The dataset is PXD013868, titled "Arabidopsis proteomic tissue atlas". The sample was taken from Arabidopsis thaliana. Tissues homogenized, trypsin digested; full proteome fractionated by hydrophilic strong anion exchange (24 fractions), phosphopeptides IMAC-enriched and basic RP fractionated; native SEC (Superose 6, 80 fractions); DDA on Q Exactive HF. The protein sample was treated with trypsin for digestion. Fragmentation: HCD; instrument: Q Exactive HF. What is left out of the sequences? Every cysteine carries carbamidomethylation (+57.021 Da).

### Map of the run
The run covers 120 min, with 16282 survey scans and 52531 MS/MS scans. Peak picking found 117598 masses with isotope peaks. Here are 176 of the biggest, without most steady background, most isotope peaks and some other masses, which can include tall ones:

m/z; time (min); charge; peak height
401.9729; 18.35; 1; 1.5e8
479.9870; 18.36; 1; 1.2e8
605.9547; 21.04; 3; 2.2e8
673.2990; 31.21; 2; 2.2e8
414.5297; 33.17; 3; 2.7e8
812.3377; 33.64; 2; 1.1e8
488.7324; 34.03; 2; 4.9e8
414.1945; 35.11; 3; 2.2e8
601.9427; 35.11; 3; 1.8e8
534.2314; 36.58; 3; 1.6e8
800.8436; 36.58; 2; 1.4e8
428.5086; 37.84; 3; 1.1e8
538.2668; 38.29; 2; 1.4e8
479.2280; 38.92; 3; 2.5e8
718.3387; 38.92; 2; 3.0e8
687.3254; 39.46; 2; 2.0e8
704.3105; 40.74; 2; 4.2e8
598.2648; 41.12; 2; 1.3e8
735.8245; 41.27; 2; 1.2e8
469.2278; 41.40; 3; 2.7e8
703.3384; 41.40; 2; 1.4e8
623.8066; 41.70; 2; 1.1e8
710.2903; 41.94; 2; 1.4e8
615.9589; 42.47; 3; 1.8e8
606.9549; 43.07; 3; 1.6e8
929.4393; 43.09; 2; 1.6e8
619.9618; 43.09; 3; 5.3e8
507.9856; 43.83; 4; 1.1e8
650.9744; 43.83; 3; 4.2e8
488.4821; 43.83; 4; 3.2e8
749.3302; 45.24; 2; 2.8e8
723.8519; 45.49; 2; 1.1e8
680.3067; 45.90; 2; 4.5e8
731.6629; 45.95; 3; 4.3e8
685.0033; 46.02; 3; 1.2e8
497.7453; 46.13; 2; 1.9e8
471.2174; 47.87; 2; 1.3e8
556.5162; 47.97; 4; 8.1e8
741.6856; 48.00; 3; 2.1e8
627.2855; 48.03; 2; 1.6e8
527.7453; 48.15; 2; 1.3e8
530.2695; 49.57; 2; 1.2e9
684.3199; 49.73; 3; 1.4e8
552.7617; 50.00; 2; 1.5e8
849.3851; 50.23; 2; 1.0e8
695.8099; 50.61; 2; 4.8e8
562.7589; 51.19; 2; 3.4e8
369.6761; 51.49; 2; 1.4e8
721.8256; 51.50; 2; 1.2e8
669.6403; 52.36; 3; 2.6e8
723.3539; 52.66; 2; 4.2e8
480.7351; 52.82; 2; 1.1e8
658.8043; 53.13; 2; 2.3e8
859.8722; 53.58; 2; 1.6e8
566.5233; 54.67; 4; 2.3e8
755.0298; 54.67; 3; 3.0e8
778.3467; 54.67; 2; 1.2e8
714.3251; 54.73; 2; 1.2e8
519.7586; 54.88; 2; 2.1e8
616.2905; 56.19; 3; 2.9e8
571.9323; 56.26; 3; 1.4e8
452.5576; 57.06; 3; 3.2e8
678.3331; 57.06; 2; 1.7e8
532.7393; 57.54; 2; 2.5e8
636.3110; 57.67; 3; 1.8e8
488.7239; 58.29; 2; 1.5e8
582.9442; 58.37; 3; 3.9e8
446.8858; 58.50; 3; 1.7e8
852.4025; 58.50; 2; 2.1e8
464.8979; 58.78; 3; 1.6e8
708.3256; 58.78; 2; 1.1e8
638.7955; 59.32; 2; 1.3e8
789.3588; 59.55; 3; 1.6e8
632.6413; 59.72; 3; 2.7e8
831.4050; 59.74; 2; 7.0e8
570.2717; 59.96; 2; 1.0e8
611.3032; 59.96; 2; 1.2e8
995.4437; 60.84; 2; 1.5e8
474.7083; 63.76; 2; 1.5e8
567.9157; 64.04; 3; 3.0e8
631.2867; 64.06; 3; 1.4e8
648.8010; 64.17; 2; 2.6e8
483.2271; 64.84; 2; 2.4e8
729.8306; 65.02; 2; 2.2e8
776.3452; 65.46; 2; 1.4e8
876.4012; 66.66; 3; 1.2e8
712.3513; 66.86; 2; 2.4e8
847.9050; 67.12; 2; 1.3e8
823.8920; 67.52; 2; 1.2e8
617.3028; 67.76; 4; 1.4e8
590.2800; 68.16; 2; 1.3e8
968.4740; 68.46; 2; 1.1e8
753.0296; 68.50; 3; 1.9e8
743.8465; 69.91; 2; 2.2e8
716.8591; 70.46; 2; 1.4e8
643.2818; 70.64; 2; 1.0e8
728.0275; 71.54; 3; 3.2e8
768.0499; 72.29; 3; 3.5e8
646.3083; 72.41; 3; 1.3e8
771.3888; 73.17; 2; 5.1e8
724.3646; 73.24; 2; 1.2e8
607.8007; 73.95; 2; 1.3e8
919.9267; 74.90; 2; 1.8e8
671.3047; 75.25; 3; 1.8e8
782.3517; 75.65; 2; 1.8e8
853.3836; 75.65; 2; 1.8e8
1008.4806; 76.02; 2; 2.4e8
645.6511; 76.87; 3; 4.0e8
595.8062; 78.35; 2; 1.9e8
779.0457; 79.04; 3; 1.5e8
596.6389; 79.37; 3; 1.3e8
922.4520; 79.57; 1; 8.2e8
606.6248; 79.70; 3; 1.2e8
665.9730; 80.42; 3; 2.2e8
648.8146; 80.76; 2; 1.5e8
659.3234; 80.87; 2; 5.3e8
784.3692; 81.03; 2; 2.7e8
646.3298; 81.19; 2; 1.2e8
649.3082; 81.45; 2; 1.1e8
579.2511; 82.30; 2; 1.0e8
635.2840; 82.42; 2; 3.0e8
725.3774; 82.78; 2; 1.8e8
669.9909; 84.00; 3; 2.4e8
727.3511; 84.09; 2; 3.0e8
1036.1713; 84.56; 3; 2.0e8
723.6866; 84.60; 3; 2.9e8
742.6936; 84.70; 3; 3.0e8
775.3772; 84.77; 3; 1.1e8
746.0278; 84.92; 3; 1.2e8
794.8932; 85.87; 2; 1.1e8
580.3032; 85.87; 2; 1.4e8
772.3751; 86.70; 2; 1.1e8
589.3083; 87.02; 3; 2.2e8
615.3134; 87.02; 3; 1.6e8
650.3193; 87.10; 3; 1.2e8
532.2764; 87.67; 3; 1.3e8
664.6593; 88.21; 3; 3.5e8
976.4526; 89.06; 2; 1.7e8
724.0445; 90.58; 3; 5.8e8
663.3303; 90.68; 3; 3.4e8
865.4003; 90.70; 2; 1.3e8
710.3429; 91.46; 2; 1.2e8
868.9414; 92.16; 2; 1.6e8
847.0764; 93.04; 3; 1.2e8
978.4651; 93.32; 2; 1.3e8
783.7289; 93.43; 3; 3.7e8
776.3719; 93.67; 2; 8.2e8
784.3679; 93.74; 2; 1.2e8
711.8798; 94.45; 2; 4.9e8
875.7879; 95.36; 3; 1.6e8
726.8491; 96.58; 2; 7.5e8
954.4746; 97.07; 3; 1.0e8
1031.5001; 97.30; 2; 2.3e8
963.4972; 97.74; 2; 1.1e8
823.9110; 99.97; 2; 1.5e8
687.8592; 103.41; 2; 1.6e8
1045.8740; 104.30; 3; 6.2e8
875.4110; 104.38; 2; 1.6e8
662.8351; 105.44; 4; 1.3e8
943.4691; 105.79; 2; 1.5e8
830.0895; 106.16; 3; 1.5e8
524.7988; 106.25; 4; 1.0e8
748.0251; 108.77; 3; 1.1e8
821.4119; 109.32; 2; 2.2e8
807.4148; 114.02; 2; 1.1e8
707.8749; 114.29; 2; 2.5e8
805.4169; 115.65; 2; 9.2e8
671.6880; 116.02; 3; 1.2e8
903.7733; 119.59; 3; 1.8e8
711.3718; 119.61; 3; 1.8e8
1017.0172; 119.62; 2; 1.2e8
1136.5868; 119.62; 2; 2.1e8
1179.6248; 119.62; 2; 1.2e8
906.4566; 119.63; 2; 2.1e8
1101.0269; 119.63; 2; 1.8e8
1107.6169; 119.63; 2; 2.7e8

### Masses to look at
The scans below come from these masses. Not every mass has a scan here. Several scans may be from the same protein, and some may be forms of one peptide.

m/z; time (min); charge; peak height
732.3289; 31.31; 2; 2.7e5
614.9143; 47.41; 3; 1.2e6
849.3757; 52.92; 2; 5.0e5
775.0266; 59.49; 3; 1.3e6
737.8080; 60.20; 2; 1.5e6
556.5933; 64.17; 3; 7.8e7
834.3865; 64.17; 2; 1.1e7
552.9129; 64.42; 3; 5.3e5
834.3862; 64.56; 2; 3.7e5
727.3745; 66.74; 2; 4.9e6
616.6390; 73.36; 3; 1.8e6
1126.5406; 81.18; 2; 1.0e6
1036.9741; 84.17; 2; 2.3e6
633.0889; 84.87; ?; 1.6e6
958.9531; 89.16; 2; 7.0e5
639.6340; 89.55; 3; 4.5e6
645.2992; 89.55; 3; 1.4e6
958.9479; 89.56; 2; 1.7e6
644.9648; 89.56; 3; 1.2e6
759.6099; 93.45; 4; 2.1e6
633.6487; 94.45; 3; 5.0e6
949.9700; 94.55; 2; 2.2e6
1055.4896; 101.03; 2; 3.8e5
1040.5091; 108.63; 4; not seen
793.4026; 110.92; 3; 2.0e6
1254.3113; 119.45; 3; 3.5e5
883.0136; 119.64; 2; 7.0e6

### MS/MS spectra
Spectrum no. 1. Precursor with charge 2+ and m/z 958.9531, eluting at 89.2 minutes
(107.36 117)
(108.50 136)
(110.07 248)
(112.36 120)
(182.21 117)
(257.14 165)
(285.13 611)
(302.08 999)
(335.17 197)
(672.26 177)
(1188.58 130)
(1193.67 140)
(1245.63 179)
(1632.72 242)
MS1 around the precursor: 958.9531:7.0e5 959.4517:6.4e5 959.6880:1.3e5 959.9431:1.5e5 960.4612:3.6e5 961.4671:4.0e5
Best candidate: HFEEEGPILCAALDGMK (prob. 60%)
Annotated peaks: 110.07: imm(H), 257.14: a2, 285.13: b2, 335.17: y3, 672.26: b5, 1245.63: y12

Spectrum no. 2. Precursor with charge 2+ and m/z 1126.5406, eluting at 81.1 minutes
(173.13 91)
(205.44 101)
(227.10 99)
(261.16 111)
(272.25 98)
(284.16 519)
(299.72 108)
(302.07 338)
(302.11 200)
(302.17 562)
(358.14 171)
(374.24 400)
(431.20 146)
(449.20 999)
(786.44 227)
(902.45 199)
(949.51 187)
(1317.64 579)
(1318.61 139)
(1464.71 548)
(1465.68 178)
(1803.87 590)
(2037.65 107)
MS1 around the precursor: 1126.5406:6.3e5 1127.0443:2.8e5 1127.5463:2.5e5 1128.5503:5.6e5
Best candidate: TSLM(ox)PELGEDDVYGNQILNK (prob. 90%)
Annotated peaks: 227.10: internal-PE, 261.16: y2, 284.16: b3-H2O, 302.17: b3, 374.24: y3, 431.20: b4-H2O, 449.20: b4, 786.44: y7, 902.45: y16^2, 949.51: y8, 1464.71: y13, 1803.87: y16

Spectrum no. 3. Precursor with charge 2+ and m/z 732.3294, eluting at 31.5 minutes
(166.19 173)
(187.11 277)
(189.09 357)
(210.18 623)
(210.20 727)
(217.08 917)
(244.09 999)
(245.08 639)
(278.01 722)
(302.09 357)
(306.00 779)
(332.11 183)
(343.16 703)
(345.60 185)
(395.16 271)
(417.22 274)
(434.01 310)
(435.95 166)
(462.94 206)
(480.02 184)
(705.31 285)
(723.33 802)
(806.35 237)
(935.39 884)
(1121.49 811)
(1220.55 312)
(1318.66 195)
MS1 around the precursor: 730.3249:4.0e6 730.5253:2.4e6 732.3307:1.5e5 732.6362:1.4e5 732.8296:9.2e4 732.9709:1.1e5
Best candidate: QDVSVETGEENEK (prob. 90%)
Annotated peaks: 187.11: internal-VS, 244.09: b2, 343.16: b3, 705.31: y6, 723.33: precursor-H2O^2, 806.35: y7, 935.39: y8, 1121.49: y10, 1220.55: y11

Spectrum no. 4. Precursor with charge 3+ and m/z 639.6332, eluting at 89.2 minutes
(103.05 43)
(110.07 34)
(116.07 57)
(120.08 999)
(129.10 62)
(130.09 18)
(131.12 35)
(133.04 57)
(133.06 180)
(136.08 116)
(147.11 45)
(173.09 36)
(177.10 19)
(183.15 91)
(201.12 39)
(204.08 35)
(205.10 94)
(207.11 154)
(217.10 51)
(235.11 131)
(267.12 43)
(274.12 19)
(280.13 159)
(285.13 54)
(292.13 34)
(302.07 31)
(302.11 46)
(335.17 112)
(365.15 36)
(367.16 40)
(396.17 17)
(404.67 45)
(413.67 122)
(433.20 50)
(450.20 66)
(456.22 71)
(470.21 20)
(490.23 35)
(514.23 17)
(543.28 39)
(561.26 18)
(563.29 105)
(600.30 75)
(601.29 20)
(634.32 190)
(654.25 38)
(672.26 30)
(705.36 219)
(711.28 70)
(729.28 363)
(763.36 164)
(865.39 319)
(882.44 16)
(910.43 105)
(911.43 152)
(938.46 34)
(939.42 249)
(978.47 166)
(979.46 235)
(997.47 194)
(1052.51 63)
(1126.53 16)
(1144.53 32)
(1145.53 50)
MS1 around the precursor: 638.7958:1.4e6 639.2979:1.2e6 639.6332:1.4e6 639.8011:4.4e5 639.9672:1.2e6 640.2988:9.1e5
Best candidate: HFEEEGPILCAALDGMK (prob. 99%)
Annotated peaks: 110.07: imm(H), 120.08: imm(F), 129.10: y1-H2O, 130.09: y1-NH3, 133.04: imm(C(cam)), 147.11: y1, 274.12: internal-LC, 285.13: b2, 335.17: y3, 365.15: b6^2, 396.17: b3-H2O, 404.67: b7-H2O^2, 413.67: b7^2, 433.20: y8^2, 450.20: y4, 470.21: b8^2, 563.29: y5, 634.32: y6, 654.25: b5-H2O, 672.26: b5, 705.36: y7, 711.28: b6-H2O, 729.28: b6, 865.39: y8, 911.43: a8, 939.42: b8, 978.47: y9, 1052.51: b9

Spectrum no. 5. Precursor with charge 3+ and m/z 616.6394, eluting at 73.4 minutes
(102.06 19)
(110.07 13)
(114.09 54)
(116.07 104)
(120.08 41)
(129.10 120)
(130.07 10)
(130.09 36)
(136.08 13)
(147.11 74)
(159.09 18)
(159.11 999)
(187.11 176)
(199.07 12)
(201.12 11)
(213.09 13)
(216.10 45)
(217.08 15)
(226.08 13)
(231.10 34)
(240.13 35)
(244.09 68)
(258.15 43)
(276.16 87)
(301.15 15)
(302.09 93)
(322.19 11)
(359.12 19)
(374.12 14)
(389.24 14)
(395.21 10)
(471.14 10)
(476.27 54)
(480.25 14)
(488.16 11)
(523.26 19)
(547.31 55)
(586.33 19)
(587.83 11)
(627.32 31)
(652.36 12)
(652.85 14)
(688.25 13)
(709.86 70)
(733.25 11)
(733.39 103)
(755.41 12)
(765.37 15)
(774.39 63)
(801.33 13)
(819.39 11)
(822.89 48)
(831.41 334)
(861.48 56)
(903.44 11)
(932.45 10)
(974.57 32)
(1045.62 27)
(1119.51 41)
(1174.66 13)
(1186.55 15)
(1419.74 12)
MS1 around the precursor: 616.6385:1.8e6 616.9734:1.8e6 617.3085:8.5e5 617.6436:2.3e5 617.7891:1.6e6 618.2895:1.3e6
Best candidate: SVNEDEEALKWASIEK (prob. 99%)
Annotated peaks: 102.06: imm(E), 129.10: y1-H2O, 130.09: y1-NH3, 147.11: y1, 159.09: imm(W), 159.11: a2, 187.11: b2, 201.12: internal-SI, 216.10: internal-NE-CO, 226.08: internal-NE-H2O, 244.09: internal-NE, 258.15: y2-H2O, 276.16: y2, 301.15: b3, 359.12: internal-NED, 374.12: internal-EDE, 389.24: y3, 476.27: y4, 488.16: internal-NEDE, 547.31: y5, 587.83: y10^2, 652.36: y11^2, 709.86: y12^2, 733.39: y6, 765.37: y13-H2O^2, 774.39: y13^2, 822.89: y14-NH3^2, 831.41: y14^2, 861.48: y7, 974.57: y8, 1045.62: y9, 1174.66: y10

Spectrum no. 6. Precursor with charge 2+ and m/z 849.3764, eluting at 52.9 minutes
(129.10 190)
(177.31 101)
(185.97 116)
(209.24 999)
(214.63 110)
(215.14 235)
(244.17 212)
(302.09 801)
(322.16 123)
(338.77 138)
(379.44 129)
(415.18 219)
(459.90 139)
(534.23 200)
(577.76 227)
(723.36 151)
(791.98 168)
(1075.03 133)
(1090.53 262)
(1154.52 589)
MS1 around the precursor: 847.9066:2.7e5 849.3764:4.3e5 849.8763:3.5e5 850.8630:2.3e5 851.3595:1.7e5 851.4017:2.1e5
Best candidate: DDALEPADLSHPDM(ox)R (prob. 90%)
Annotated peaks: 322.16: y2, 415.18: b4, 534.23: y4, 577.76: y10^2, 1154.52: y10

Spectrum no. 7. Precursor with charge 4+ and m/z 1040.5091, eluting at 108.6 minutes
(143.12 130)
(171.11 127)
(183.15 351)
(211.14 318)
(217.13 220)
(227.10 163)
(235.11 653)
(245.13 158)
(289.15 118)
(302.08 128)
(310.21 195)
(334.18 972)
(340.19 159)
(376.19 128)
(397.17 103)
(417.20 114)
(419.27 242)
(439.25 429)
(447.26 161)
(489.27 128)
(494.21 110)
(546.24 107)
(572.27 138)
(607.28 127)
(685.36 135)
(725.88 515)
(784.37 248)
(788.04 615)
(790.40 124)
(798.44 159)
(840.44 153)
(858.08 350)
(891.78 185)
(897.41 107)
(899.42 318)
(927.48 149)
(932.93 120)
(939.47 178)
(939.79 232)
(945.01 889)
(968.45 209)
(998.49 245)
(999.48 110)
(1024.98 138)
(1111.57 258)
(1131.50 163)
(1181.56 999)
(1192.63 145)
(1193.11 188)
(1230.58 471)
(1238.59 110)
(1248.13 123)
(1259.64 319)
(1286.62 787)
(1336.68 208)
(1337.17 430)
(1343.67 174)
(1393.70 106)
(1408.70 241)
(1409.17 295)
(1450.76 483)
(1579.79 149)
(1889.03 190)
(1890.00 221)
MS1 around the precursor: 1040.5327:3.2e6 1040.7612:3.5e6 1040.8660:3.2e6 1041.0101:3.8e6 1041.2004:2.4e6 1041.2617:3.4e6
Best candidate: AVGGESALLETSLDPFPLPTDIASSENVIGKEEEDCGRR (prob. 90%)
Annotated peaks: 143.12: a2, 171.11: b2, 417.20: internal-TSLD, 572.27: b7, 685.36: b8, 788.04: y21^3, 798.44: b9, 858.08: y23^3, 927.48: b10, 932.93: y16^2, 939.47: y25^3, 968.45: y17^2, 1024.98: y18^2, 1181.56: y21^2, 1286.62: y23^2, 1343.67: b14, 1408.70: y25^2

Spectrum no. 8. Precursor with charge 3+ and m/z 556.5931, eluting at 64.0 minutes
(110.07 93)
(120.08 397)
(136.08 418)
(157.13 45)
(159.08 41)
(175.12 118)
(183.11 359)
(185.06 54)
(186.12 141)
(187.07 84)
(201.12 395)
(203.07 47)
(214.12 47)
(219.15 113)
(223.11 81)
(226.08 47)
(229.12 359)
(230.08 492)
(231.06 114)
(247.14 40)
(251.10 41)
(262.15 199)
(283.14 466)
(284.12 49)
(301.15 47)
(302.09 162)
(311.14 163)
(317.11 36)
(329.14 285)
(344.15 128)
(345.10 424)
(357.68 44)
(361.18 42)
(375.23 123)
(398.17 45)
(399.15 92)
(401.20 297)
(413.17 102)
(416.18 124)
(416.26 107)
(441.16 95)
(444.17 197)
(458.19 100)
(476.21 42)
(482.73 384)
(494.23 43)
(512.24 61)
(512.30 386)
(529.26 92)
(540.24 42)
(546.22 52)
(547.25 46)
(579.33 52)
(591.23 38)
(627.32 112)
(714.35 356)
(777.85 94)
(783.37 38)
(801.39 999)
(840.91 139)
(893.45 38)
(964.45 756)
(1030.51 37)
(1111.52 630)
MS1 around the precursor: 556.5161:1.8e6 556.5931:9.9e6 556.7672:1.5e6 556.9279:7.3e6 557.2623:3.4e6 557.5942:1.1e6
Best candidate: LDDNVFYSSDHLSR (prob. 99%)
Annotated peaks: 110.07: imm(H), 120.08: imm(F), 136.08: imm(Y), 175.12: y1, 185.06: internal-SD-H2O, 186.12: internal-NV-CO, 201.12: a2, 203.07: internal-SD, 214.12: internal-NV, 219.15: internal-VF-CO, 223.11: internal-YS-CO, 229.12: b2, 230.08: internal-DN, 231.06: internal-DD, 247.14: internal-VF, 251.10: internal-YS, 262.15: y2, 283.14: internal-FY-CO, 311.14: internal-FY, 329.14: internal-DNV, 344.15: b3, 345.10: internal-DDN, 357.68: y6^2, 361.18: internal-NVF, 375.23: y3, 401.20: y7^2, 441.16: b4-NH3, 444.17: internal-DDNV, 458.19: b4, 476.21: internal-DNVF, 482.73: y8^2, 512.30: y4, 540.24: b5-NH3, 547.25: y9-H2O^2, 627.32: y5, 714.35: y6, 777.85: y13^2, 783.37: y7-H2O, 801.39: y7, 964.45: y8, 1111.52: y9

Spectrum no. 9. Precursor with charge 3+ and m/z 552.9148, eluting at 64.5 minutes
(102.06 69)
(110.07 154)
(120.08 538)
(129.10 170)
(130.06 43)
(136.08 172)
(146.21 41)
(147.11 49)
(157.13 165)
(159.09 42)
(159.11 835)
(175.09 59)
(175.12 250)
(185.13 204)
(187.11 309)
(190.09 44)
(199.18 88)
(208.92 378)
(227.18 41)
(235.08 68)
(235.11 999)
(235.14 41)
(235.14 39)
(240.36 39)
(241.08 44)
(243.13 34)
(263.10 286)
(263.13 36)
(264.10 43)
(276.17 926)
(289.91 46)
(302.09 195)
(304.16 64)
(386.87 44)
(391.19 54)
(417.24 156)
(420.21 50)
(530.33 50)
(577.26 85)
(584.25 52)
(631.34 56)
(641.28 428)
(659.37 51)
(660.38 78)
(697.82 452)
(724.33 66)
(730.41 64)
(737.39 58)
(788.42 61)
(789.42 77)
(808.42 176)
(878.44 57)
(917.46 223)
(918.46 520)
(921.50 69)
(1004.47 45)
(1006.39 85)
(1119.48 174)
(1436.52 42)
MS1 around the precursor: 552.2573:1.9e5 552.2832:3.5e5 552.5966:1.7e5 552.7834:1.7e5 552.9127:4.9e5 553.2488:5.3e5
Best candidate: DFINGRDDFADDTR (prob. 99%)
Annotated peaks: 120.08: imm(F), 175.12: y1, 235.11: a2, 263.10: b2, 276.17: y2, 391.19: y3, 577.26: y5, 584.25: y10^2, 641.28: y11^2, 697.82: y12^2, 724.33: y6
Likely interfering peptide: SVEEEILER, 2+, precursor 552.28. Ions: 187.11: b2, 304.16: y2, 417.24: y3, 530.33: y4, 659.37: y5, 917.46: y7

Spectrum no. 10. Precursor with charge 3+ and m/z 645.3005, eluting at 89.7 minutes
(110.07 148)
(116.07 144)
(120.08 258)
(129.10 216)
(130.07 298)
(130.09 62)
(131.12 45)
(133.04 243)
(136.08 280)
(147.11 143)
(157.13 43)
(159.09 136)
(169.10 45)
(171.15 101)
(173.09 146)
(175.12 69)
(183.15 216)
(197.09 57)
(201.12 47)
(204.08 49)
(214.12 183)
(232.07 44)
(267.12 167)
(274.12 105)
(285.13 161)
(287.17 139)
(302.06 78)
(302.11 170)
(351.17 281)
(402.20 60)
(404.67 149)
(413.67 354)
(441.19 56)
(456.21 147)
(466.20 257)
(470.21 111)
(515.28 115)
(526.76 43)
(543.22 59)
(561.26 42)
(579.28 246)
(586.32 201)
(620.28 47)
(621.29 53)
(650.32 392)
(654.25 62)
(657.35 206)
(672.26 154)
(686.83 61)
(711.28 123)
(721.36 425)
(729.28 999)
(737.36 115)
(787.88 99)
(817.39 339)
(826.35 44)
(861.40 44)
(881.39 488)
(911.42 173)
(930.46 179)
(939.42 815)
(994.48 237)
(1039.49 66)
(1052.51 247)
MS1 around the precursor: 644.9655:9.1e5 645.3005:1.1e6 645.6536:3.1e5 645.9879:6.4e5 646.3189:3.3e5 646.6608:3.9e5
Best candidate: HFEEEGPILCAALDGM(ox)K isolated at M+1 (prob. 99%)
Annotated peaks: 110.07: imm(H), 120.08: imm(F), 129.10: y1-H2O, 130.09: y1-NH3, 133.04: imm(C(cam)), 147.11: y1, 204.08: internal-CA-CO, 232.07: internal-CA, 274.12: internal-LC, 285.13: b2, 287.17: y3-CH4SO, 351.17: y3, 402.20: y4-CH4SO, 404.67: b7-H2O^2, 413.67: b7^2, 441.19: y8^2, 466.20: y4, 470.21: b8^2, 515.28: y5-CH4SO, 526.76: b9^2, 543.22: b4, 579.28: y5, 586.32: y6-CH4SO, 650.32: y6, 654.25: b5-H2O, 657.35: y7-CH4SO, 672.26: b5, 686.83: y13-H2O^2, 711.28: b6-H2O, 721.36: y7, 729.28: b6, 817.39: y8-CH4SO, 881.39: y8, 911.42: a8, 939.42: b8, 994.48: y9, 1052.51: b9

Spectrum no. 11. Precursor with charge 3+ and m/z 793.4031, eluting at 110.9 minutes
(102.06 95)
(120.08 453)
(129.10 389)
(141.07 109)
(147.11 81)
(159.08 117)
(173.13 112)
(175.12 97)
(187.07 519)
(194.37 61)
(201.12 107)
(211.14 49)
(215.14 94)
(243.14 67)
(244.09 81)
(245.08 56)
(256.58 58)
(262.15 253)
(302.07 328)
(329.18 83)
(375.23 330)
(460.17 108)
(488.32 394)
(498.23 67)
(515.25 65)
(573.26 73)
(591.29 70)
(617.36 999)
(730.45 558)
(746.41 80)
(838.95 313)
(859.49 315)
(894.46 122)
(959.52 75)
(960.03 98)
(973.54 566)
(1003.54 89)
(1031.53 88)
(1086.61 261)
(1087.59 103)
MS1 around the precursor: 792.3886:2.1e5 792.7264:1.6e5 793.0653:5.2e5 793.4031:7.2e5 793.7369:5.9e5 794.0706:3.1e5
Best candidate: ADEGSLQGEKEFLNEIELLSR isolated at M+1 (prob. 99%)
Annotated peaks: 102.06: imm(E), 120.08: imm(F), 159.08: a2, 173.13: internal-SL-CO, 175.12: y1, 187.07: b2, 201.12: internal-SL, 215.14: internal-EI-CO, 243.14: internal-EI, 244.09: internal-NE, 245.08: internal-DE, 262.15: y2, 329.18: internal-SLQ, 375.23: y3, 460.17: b5, 488.32: y4, 573.26: b6, 617.36: y5, 730.45: y6, 838.95: y14^2, 859.49: y7, 894.46: y15-NH3^2, 959.52: y16^2, 960.03: y16^2 isotope, 973.54: y8, 1086.61: y9

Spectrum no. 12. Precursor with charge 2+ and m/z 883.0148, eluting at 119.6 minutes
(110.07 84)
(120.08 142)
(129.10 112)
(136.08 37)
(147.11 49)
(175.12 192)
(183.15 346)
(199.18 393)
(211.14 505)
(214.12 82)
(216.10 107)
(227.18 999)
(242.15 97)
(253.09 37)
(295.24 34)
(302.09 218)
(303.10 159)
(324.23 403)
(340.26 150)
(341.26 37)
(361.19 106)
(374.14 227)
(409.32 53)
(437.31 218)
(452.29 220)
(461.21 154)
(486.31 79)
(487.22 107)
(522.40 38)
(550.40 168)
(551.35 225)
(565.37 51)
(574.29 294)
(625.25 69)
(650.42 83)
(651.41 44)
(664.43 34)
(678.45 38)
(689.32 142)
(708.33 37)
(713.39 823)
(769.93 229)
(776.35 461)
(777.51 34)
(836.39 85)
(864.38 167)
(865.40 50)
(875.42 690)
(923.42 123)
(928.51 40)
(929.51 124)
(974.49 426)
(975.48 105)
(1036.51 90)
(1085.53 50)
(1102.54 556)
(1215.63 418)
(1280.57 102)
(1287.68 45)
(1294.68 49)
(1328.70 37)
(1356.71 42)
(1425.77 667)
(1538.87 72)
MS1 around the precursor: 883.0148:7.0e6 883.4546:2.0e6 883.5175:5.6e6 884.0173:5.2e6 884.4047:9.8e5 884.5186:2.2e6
Best candidate: LLLPILQVVSDIGNDR (prob. 99%)
Annotated peaks: 175.12: y1, 183.15: internal-LP-CO, 199.18: a2, 211.14: internal-LP, 227.18: b2, 242.15: internal-LQ, 324.23: internal-LLP, 340.26: b3, 409.32: a4, 437.31: b4, 452.29: internal-PILQ, 461.21: y4, 550.40: b5, 551.35: internal-PILQV, 574.29: y5, 650.42: internal-PILQVV, 689.32: y6, 713.39: y13^2, 769.93: y14^2, 776.35: y7, 875.42: y8, 974.49: y9, 1085.53: y10-NH3, 1102.54: y10, 1215.63: y11, 1425.77: y13

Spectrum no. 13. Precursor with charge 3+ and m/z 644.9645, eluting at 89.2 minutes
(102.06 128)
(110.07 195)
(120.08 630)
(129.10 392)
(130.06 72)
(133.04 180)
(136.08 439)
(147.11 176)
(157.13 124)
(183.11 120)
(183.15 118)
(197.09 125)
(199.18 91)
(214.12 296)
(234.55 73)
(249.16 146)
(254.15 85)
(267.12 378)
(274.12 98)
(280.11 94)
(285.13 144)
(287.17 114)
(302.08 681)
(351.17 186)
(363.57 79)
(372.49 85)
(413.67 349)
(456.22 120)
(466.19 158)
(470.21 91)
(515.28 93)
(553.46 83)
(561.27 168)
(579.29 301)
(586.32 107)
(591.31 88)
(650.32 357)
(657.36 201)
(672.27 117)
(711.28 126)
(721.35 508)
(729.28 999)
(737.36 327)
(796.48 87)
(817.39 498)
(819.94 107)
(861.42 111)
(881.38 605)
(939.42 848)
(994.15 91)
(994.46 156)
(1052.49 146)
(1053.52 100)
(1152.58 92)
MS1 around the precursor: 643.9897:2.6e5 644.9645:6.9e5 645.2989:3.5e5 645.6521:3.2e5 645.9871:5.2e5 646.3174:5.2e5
Relative to scan 4, this peptide measures about 15.99 Da heavier. The peaks in common include that scan's b2, b5, b6, b7^2, b8, b8^2, b9 and y1. Shifted by that mass: scan 4's y3 to 351.17, y4 to 466.19, y5 to 579.29, y6 to 650.32, y7 to 721.35.
Best candidate: HFEEEGPILCAALDGM(ox)K (prob. 99%)
Annotated peaks: 102.06: imm(E), 110.07: imm(H), 120.08: imm(F), 129.10: y1-H2O, 133.04: imm(C(cam)), 147.11: y1, 274.12: internal-LC, 285.13: b2, 287.17: y3-CH4SO, 351.17: y3, 413.67: b7^2, 466.19: y4, 470.21: b8^2, 515.28: y5-CH4SO, 561.27: y5-H2O, 579.29: y5, 586.32: y6-CH4SO, 650.32: y6, 657.36: y7-CH4SO, 672.27: b5, 711.28: b6-H2O, 721.35: y7, 729.28: b6, 817.39: y8-CH4SO, 881.38: y8, 939.42: b8, 994.46: y9, 1052.49: b9

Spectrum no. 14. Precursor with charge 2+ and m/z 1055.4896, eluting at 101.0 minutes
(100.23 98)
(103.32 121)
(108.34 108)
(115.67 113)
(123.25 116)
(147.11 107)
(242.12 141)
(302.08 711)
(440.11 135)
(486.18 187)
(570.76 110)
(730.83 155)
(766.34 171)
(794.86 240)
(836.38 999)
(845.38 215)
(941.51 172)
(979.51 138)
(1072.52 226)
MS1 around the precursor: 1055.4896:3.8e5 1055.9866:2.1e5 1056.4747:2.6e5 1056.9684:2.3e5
Best candidate: none found

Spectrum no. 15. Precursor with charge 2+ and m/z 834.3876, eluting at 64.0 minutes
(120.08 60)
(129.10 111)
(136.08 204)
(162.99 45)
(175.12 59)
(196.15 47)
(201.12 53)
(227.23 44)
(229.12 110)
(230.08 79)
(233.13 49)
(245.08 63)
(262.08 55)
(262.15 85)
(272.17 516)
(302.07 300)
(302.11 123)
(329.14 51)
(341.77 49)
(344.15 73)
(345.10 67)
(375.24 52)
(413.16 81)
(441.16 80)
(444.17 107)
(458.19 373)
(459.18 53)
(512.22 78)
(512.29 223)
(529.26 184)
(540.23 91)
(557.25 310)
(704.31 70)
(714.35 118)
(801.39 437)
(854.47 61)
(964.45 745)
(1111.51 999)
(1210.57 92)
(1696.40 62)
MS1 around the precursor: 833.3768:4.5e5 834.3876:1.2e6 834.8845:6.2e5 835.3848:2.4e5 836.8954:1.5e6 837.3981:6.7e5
The same neutral mass as scan 8, in a different charge state and at about the same time. The peaks in common include scan 8's y1, y2, y3, y4, y6, y7, y8 and y9.
Best candidate: LDDNVFYSSDHLSR (prob. 99%)
Annotated peaks: 120.08: imm(F), 136.08: imm(Y), 175.12: y1, 201.12: a2, 229.12: b2, 230.08: internal-DN, 262.15: y2, 329.14: internal-DNV, 344.15: b3, 345.10: internal-DDN, 375.24: y3, 441.16: b4-NH3, 444.17: internal-DDNV, 458.19: b4, 512.29: y4, 529.26: a5, 540.23: b5-NH3, 557.25: b5, 714.35: y6, 801.39: y7, 964.45: y8, 1111.51: y9, 1210.57: y10

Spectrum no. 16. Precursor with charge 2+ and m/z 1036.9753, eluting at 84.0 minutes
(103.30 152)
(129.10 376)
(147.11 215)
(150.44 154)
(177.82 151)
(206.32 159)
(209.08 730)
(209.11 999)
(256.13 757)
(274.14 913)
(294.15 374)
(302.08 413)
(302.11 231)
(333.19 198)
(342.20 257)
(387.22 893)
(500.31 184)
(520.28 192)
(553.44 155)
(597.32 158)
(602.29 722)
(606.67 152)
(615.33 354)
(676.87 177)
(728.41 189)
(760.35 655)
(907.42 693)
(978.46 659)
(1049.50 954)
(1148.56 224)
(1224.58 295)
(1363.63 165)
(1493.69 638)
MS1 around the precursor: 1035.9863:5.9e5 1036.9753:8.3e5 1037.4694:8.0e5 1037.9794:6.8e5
Best candidate: YSESITDEVAAFGTPASGDR (prob. 90%)
Annotated peaks: 256.13: internal-GTP, 602.29: y6, 760.35: y8, 907.42: y9, 978.46: y10, 1049.50: y11, 1148.56: y12, 1493.69: y15

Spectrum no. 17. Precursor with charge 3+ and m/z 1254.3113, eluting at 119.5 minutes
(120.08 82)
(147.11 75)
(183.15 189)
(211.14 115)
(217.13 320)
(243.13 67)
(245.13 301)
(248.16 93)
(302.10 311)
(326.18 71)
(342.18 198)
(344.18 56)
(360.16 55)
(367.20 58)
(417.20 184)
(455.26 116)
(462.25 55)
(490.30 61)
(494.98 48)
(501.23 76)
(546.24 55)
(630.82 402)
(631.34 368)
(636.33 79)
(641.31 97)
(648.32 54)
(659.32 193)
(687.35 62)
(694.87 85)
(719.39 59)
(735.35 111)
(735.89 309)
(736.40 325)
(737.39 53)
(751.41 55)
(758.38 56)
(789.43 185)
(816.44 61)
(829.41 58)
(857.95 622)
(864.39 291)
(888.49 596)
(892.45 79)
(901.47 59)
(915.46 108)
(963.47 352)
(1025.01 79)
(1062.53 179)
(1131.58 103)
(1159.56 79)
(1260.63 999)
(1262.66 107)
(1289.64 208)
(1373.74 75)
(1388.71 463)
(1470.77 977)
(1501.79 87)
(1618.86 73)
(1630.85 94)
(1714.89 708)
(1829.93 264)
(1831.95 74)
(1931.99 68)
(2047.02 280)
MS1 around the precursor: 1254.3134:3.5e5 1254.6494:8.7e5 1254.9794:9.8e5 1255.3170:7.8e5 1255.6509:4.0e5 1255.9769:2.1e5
Best candidate: LRDFVSAVGGESAVLETSLDPFPLPTVVESGEDVTK (prob. 99%)
Annotated peaks: 120.08: imm(F), 147.11: y1, 183.15: internal-PL-CO, 211.14: internal-PL, 217.13: internal-PF-CO, 243.13: internal-LE, 245.13: internal-PF, 248.16: y2, 302.10: internal-GED, 342.18: internal-PFP, 344.18: internal-LET, 360.16: internal-DPF, 417.20: internal-TSLD, 455.26: internal-PFPL, 462.25: y4, 630.82: y12^2, 631.34: b5, 636.33: b13-H2O^2, 648.32: y6, 687.35: y13^2, 694.87: b14^2, 735.35: y7, 735.89: y14^2, 736.40: y14^2 isotope, 751.41: b15^2, 789.43: b7, 857.95: y16^2, 864.39: y8, 888.49: b8, 915.46: y17^2, 963.47: y9, 1062.53: y10, 1131.58: b11, 1260.63: y12, 1289.64: b13, 1373.74: y13, 1388.71: b14, 1470.77: y14, 1501.79: b15, 1630.85: b16, 1714.89: y16, 1829.93: y17, 1931.99: b19, 2047.02: b20

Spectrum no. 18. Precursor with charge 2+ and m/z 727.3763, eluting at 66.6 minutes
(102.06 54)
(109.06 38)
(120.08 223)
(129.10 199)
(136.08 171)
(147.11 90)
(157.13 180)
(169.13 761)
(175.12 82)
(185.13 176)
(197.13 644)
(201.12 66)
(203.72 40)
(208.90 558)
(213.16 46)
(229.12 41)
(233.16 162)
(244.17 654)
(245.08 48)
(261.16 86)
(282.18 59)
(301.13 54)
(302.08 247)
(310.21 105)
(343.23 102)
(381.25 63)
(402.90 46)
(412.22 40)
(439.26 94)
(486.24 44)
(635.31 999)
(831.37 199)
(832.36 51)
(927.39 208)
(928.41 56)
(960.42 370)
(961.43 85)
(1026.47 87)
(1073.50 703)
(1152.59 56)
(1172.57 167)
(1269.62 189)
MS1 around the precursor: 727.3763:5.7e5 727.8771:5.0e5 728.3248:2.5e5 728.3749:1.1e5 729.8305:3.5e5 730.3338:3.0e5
Best candidate: LAPVLEDEEDVPK (prob. 99%)
Annotated peaks: 102.06: imm(E), 129.10: y1-H2O, 147.11: y1, 157.13: a2, 169.13: internal-PV-CO, 185.13: b2, 197.13: internal-PV, 213.16: internal-VL, 244.17: y2, 245.08: internal-ED, 282.18: b3, 310.21: internal-PVL, 343.23: y3, 381.25: b4, 439.26: internal-PVLE, 635.31: y11^2, 831.37: y7, 960.42: y8, 1073.50: y9, 1172.57: y10, 1269.62: y11

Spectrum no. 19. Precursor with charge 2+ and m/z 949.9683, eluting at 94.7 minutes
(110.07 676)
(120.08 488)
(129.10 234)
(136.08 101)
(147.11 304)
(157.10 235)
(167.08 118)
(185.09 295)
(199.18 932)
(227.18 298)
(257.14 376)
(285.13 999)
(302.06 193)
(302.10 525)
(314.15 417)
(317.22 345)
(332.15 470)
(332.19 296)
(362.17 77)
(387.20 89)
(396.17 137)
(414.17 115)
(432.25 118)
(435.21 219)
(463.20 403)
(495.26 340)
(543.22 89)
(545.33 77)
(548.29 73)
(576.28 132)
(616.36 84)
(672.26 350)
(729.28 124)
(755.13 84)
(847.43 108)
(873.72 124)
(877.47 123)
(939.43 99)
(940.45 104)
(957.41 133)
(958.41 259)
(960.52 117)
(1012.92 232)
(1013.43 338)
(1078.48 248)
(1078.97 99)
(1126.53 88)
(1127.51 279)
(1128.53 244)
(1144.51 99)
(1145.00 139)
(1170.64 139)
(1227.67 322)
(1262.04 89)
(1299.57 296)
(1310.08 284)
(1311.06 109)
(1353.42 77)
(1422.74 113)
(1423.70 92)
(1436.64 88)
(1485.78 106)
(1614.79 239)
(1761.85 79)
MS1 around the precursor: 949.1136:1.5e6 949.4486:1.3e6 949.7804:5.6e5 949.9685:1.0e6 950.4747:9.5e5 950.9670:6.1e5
Best candidate: HFEEEGPILCAALDGLK (prob. 99%)
Annotated peaks: 110.07: imm(H), 120.08: imm(F), 129.10: y1-H2O, 147.11: y1, 257.14: a2, 285.13: b2, 317.22: y3, 396.17: b3-H2O, 414.17: b3, 432.25: y4, 543.22: b4, 545.33: y5, 616.36: y6, 672.26: b5, 729.28: b6, 847.43: y8, 939.43: b8, 960.52: y9, 1170.64: y11, 1227.67: y12, 1485.78: y14, 1614.79: y15, 1761.85: y16

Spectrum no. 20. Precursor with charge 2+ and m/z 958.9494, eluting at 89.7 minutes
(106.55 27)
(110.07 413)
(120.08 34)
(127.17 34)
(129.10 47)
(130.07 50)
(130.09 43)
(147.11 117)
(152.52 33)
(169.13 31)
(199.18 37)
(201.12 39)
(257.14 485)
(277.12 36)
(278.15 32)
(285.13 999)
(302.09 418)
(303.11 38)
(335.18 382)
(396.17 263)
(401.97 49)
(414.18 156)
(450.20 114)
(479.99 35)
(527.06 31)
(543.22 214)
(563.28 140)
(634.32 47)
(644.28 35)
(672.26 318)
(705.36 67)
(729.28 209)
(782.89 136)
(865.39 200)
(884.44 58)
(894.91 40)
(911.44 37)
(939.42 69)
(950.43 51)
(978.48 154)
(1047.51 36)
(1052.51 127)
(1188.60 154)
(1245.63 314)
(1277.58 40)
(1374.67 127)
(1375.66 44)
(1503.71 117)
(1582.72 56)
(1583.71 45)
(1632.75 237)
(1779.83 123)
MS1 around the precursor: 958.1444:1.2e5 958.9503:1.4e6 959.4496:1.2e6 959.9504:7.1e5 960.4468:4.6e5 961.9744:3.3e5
Same neutral mass as scan 4, in a different charge state and at about the same time. The peaks in common include that scan's y1, y3, y4, y5, y6, y7, y8 and y9.
Best candidate: HFEEEGPILCAALDGMK (prob. 99%)
Annotated peaks: 110.07: imm(H), 120.08: imm(F), 129.10: y1-H2O, 130.09: y1-NH3, 147.11: y1, 257.14: a2, 277.12: internal-FE, 278.15: y2, 285.13: b2, 303.11: internal-CAA, 335.18: y3, 396.17: b3-H2O, 414.18: b3, 450.20: y4, 543.22: b4, 563.28: y5, 634.32: y6, 672.26: b5, 705.36: y7, 729.28: b6, 865.39: y8, 939.42: b8, 950.43: precursor-NH3^2, 978.48: y9, 1052.51: b9, 1188.60: y11, 1245.63: y12, 1374.67: y13, 1503.71: y14, 1582.72: b14, 1632.75: y15, 1779.83: y16

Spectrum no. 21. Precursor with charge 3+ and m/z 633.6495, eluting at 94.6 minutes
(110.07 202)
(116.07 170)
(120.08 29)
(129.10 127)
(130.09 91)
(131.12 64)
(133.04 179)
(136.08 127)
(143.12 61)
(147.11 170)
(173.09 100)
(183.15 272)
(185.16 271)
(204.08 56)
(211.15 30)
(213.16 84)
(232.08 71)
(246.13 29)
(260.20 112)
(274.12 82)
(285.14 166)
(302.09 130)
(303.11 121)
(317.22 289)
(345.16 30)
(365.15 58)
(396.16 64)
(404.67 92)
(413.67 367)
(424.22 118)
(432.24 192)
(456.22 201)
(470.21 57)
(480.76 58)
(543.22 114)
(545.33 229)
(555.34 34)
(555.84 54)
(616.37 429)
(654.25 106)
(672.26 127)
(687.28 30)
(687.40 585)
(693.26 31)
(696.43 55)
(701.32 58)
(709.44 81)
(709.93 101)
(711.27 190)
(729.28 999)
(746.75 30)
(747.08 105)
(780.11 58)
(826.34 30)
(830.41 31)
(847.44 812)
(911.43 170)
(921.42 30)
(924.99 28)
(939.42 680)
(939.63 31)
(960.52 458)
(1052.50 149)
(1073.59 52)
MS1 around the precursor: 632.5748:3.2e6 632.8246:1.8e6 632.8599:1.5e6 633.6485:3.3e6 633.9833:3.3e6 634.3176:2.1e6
Same neutral mass as scan 19, at another charge and at about the same time. The peaks in common include that scan's b8, y1, y3, y4, y5, y6, y8 and y9.
Best candidate: HFEEEGPILCAALDGLK (prob. 99%)
Annotated peaks: 110.07: imm(H), 120.08: imm(F), 129.10: y1-H2O, 130.09: y1-NH3, 133.04: imm(C(cam)), 147.11: y1, 183.15: internal-PI-CO, 204.08: internal-CA-CO, 211.15: internal-PI, 232.08: internal-CA, 246.13: internal-LC-CO, 260.20: y2, 274.12: internal-LC, 285.14: b2, 303.11: internal-CAA, 317.22: y3, 345.16: internal-LCA, 365.15: b6^2, 396.16: b3-H2O, 404.67: b7-H2O^2, 413.67: b7^2, 424.22: y8^2, 432.24: y4, 470.21: b8^2, 480.76: y9^2, 543.22: b4, 545.33: y5, 616.37: y6, 654.25: b5-H2O, 672.26: b5, 687.40: y7, 711.27: b6-H2O, 729.28: b6, 826.34: b7, 830.41: y8-NH3, 847.44: y8, 911.43: a8, 921.42: b8-H2O, 939.42: b8, 960.52: y9, 1052.50: b9, 1073.59: y10

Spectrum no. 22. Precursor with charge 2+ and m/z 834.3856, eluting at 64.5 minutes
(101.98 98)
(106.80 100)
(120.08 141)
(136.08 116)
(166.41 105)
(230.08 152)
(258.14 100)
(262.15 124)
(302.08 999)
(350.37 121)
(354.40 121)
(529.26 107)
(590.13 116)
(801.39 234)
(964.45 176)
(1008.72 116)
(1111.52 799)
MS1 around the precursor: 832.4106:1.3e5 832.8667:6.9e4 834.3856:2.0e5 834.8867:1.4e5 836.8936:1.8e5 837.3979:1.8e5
The same neutral mass as scan 8, in a different charge state. The peaks in common include scan 8's y2, y7, y8 and y9.
Best candidate: LDDNVFYSSDHLSR (prob. 90%)
Annotated peaks: 120.08: imm(F), 136.08: imm(Y), 230.08: internal-DN, 262.15: y2, 801.39: y7, 964.45: y8, 1111.52: y9

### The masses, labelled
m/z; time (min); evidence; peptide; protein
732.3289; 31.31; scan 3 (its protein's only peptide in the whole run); QDVSVETGEENEK; NUP50B (rests on one peptide)
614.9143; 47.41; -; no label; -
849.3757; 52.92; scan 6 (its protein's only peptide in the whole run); DDALEPADLSHPDM(ox)R; VTE3 (rests on one peptide)
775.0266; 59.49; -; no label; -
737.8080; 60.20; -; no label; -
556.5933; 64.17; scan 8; LDDNVFYSSDHLSR; GDPD1
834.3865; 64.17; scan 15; LDDNVFYSSDHLSR; GDPD1
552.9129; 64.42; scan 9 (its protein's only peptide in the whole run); DFINGRDDFADDTR; Fatty acyl-CoA reductase (A0A7G2F5U6) (rests on one peptide)
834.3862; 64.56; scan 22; LDDNVFYSSDHLSR; GDPD1
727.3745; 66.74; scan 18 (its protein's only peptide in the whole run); LAPVLEDEEDVPK; non-specific serine/threonine protein kinase (A0A5S9Y0M6) (rests on one peptide)
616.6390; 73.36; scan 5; SVNEDEEALKWASIEK; ABCG35
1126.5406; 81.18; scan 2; TSLM(ox)PELGEDDVYGNQILNK; ABCG35
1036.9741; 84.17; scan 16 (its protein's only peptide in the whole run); YSESITDEVAAFGTPASGDR; MAIL3 (rests on one peptide)
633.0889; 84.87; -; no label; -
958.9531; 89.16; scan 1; HFEEEGPILCAALDGMK (uncertain); a variant or close relative of Metalloenzyme domain-containing protein (A0A384LE61), if the peptide is right
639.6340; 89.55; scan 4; HFEEEGPILCAALDGMK; a variant or close relative of Metalloenzyme domain-containing protein (A0A384LE61)
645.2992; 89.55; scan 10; HFEEEGPILCAALDGM(ox)K isolated at M+1; a variant or close relative of Metalloenzyme domain-containing protein (A0A384LE61)
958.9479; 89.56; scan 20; HFEEEGPILCAALDGMK; a variant or close relative of Metalloenzyme domain-containing protein (A0A384LE61)
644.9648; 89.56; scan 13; HFEEEGPILCAALDGM(ox)K; a variant or close relative of Metalloenzyme domain-containing protein (A0A384LE61)
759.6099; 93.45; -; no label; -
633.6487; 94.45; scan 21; HFEEEGPILCAALDGLK; Metalloenzyme domain-containing protein (A0A384LE61)
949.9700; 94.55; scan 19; HFEEEGPILCAALDGLK; Metalloenzyme domain-containing protein (A0A384LE61)
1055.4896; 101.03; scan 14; no label; -
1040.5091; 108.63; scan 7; AVGGESALLETSLDPFPLPTDIASSENVIGKEEEDCGRR; a variant or close relative of Metalloenzyme domain-containing protein (A0A384LE61)
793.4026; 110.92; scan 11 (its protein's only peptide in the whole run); ADEGSLQGEKEFLNEIELLSR isolated at M+1; non-specific serine/threonine protein kinase (A0A5S9Y0M6) (rests on one peptide)
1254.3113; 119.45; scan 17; LRDFVSAVGGESAVLETSLDPFPLPTVVESGEDVTK; Metalloenzyme domain-containing protein (A0A384LE61)
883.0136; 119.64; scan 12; LLLPILQVVSDIGNDR; GDPD1

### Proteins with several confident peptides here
- Scans 2 and 5: 2 peptides of ABC transporter G family member 35 (ABCG35, Q7PC86). These scans cover residues 43-58 and 67-86 of its 1442 residues.
- Scans 4, 7, 10, 13, 17, 19, 20 and 21: 4 peptides of Metalloenzyme domain-containing protein (At3g30841, A0A384LE61) or of its close relatives. Scan 1 may belong here too.
- Scans 8, 12, 15 and 22: 2 peptides of Glycerophosphodiester phosphodiesterase GDPD1, chloroplastic (GDPD1, Q9SGA2). These scans cover residues 176-205 of its 361 residues.
- Scans 11 and 18: 2 peptides of non-specific serine/threonine protein kinase (C24_LOCUS20882, A0A5S9Y0M6). These scans cover residues 758-778 and 876-888 of its 1053 residues.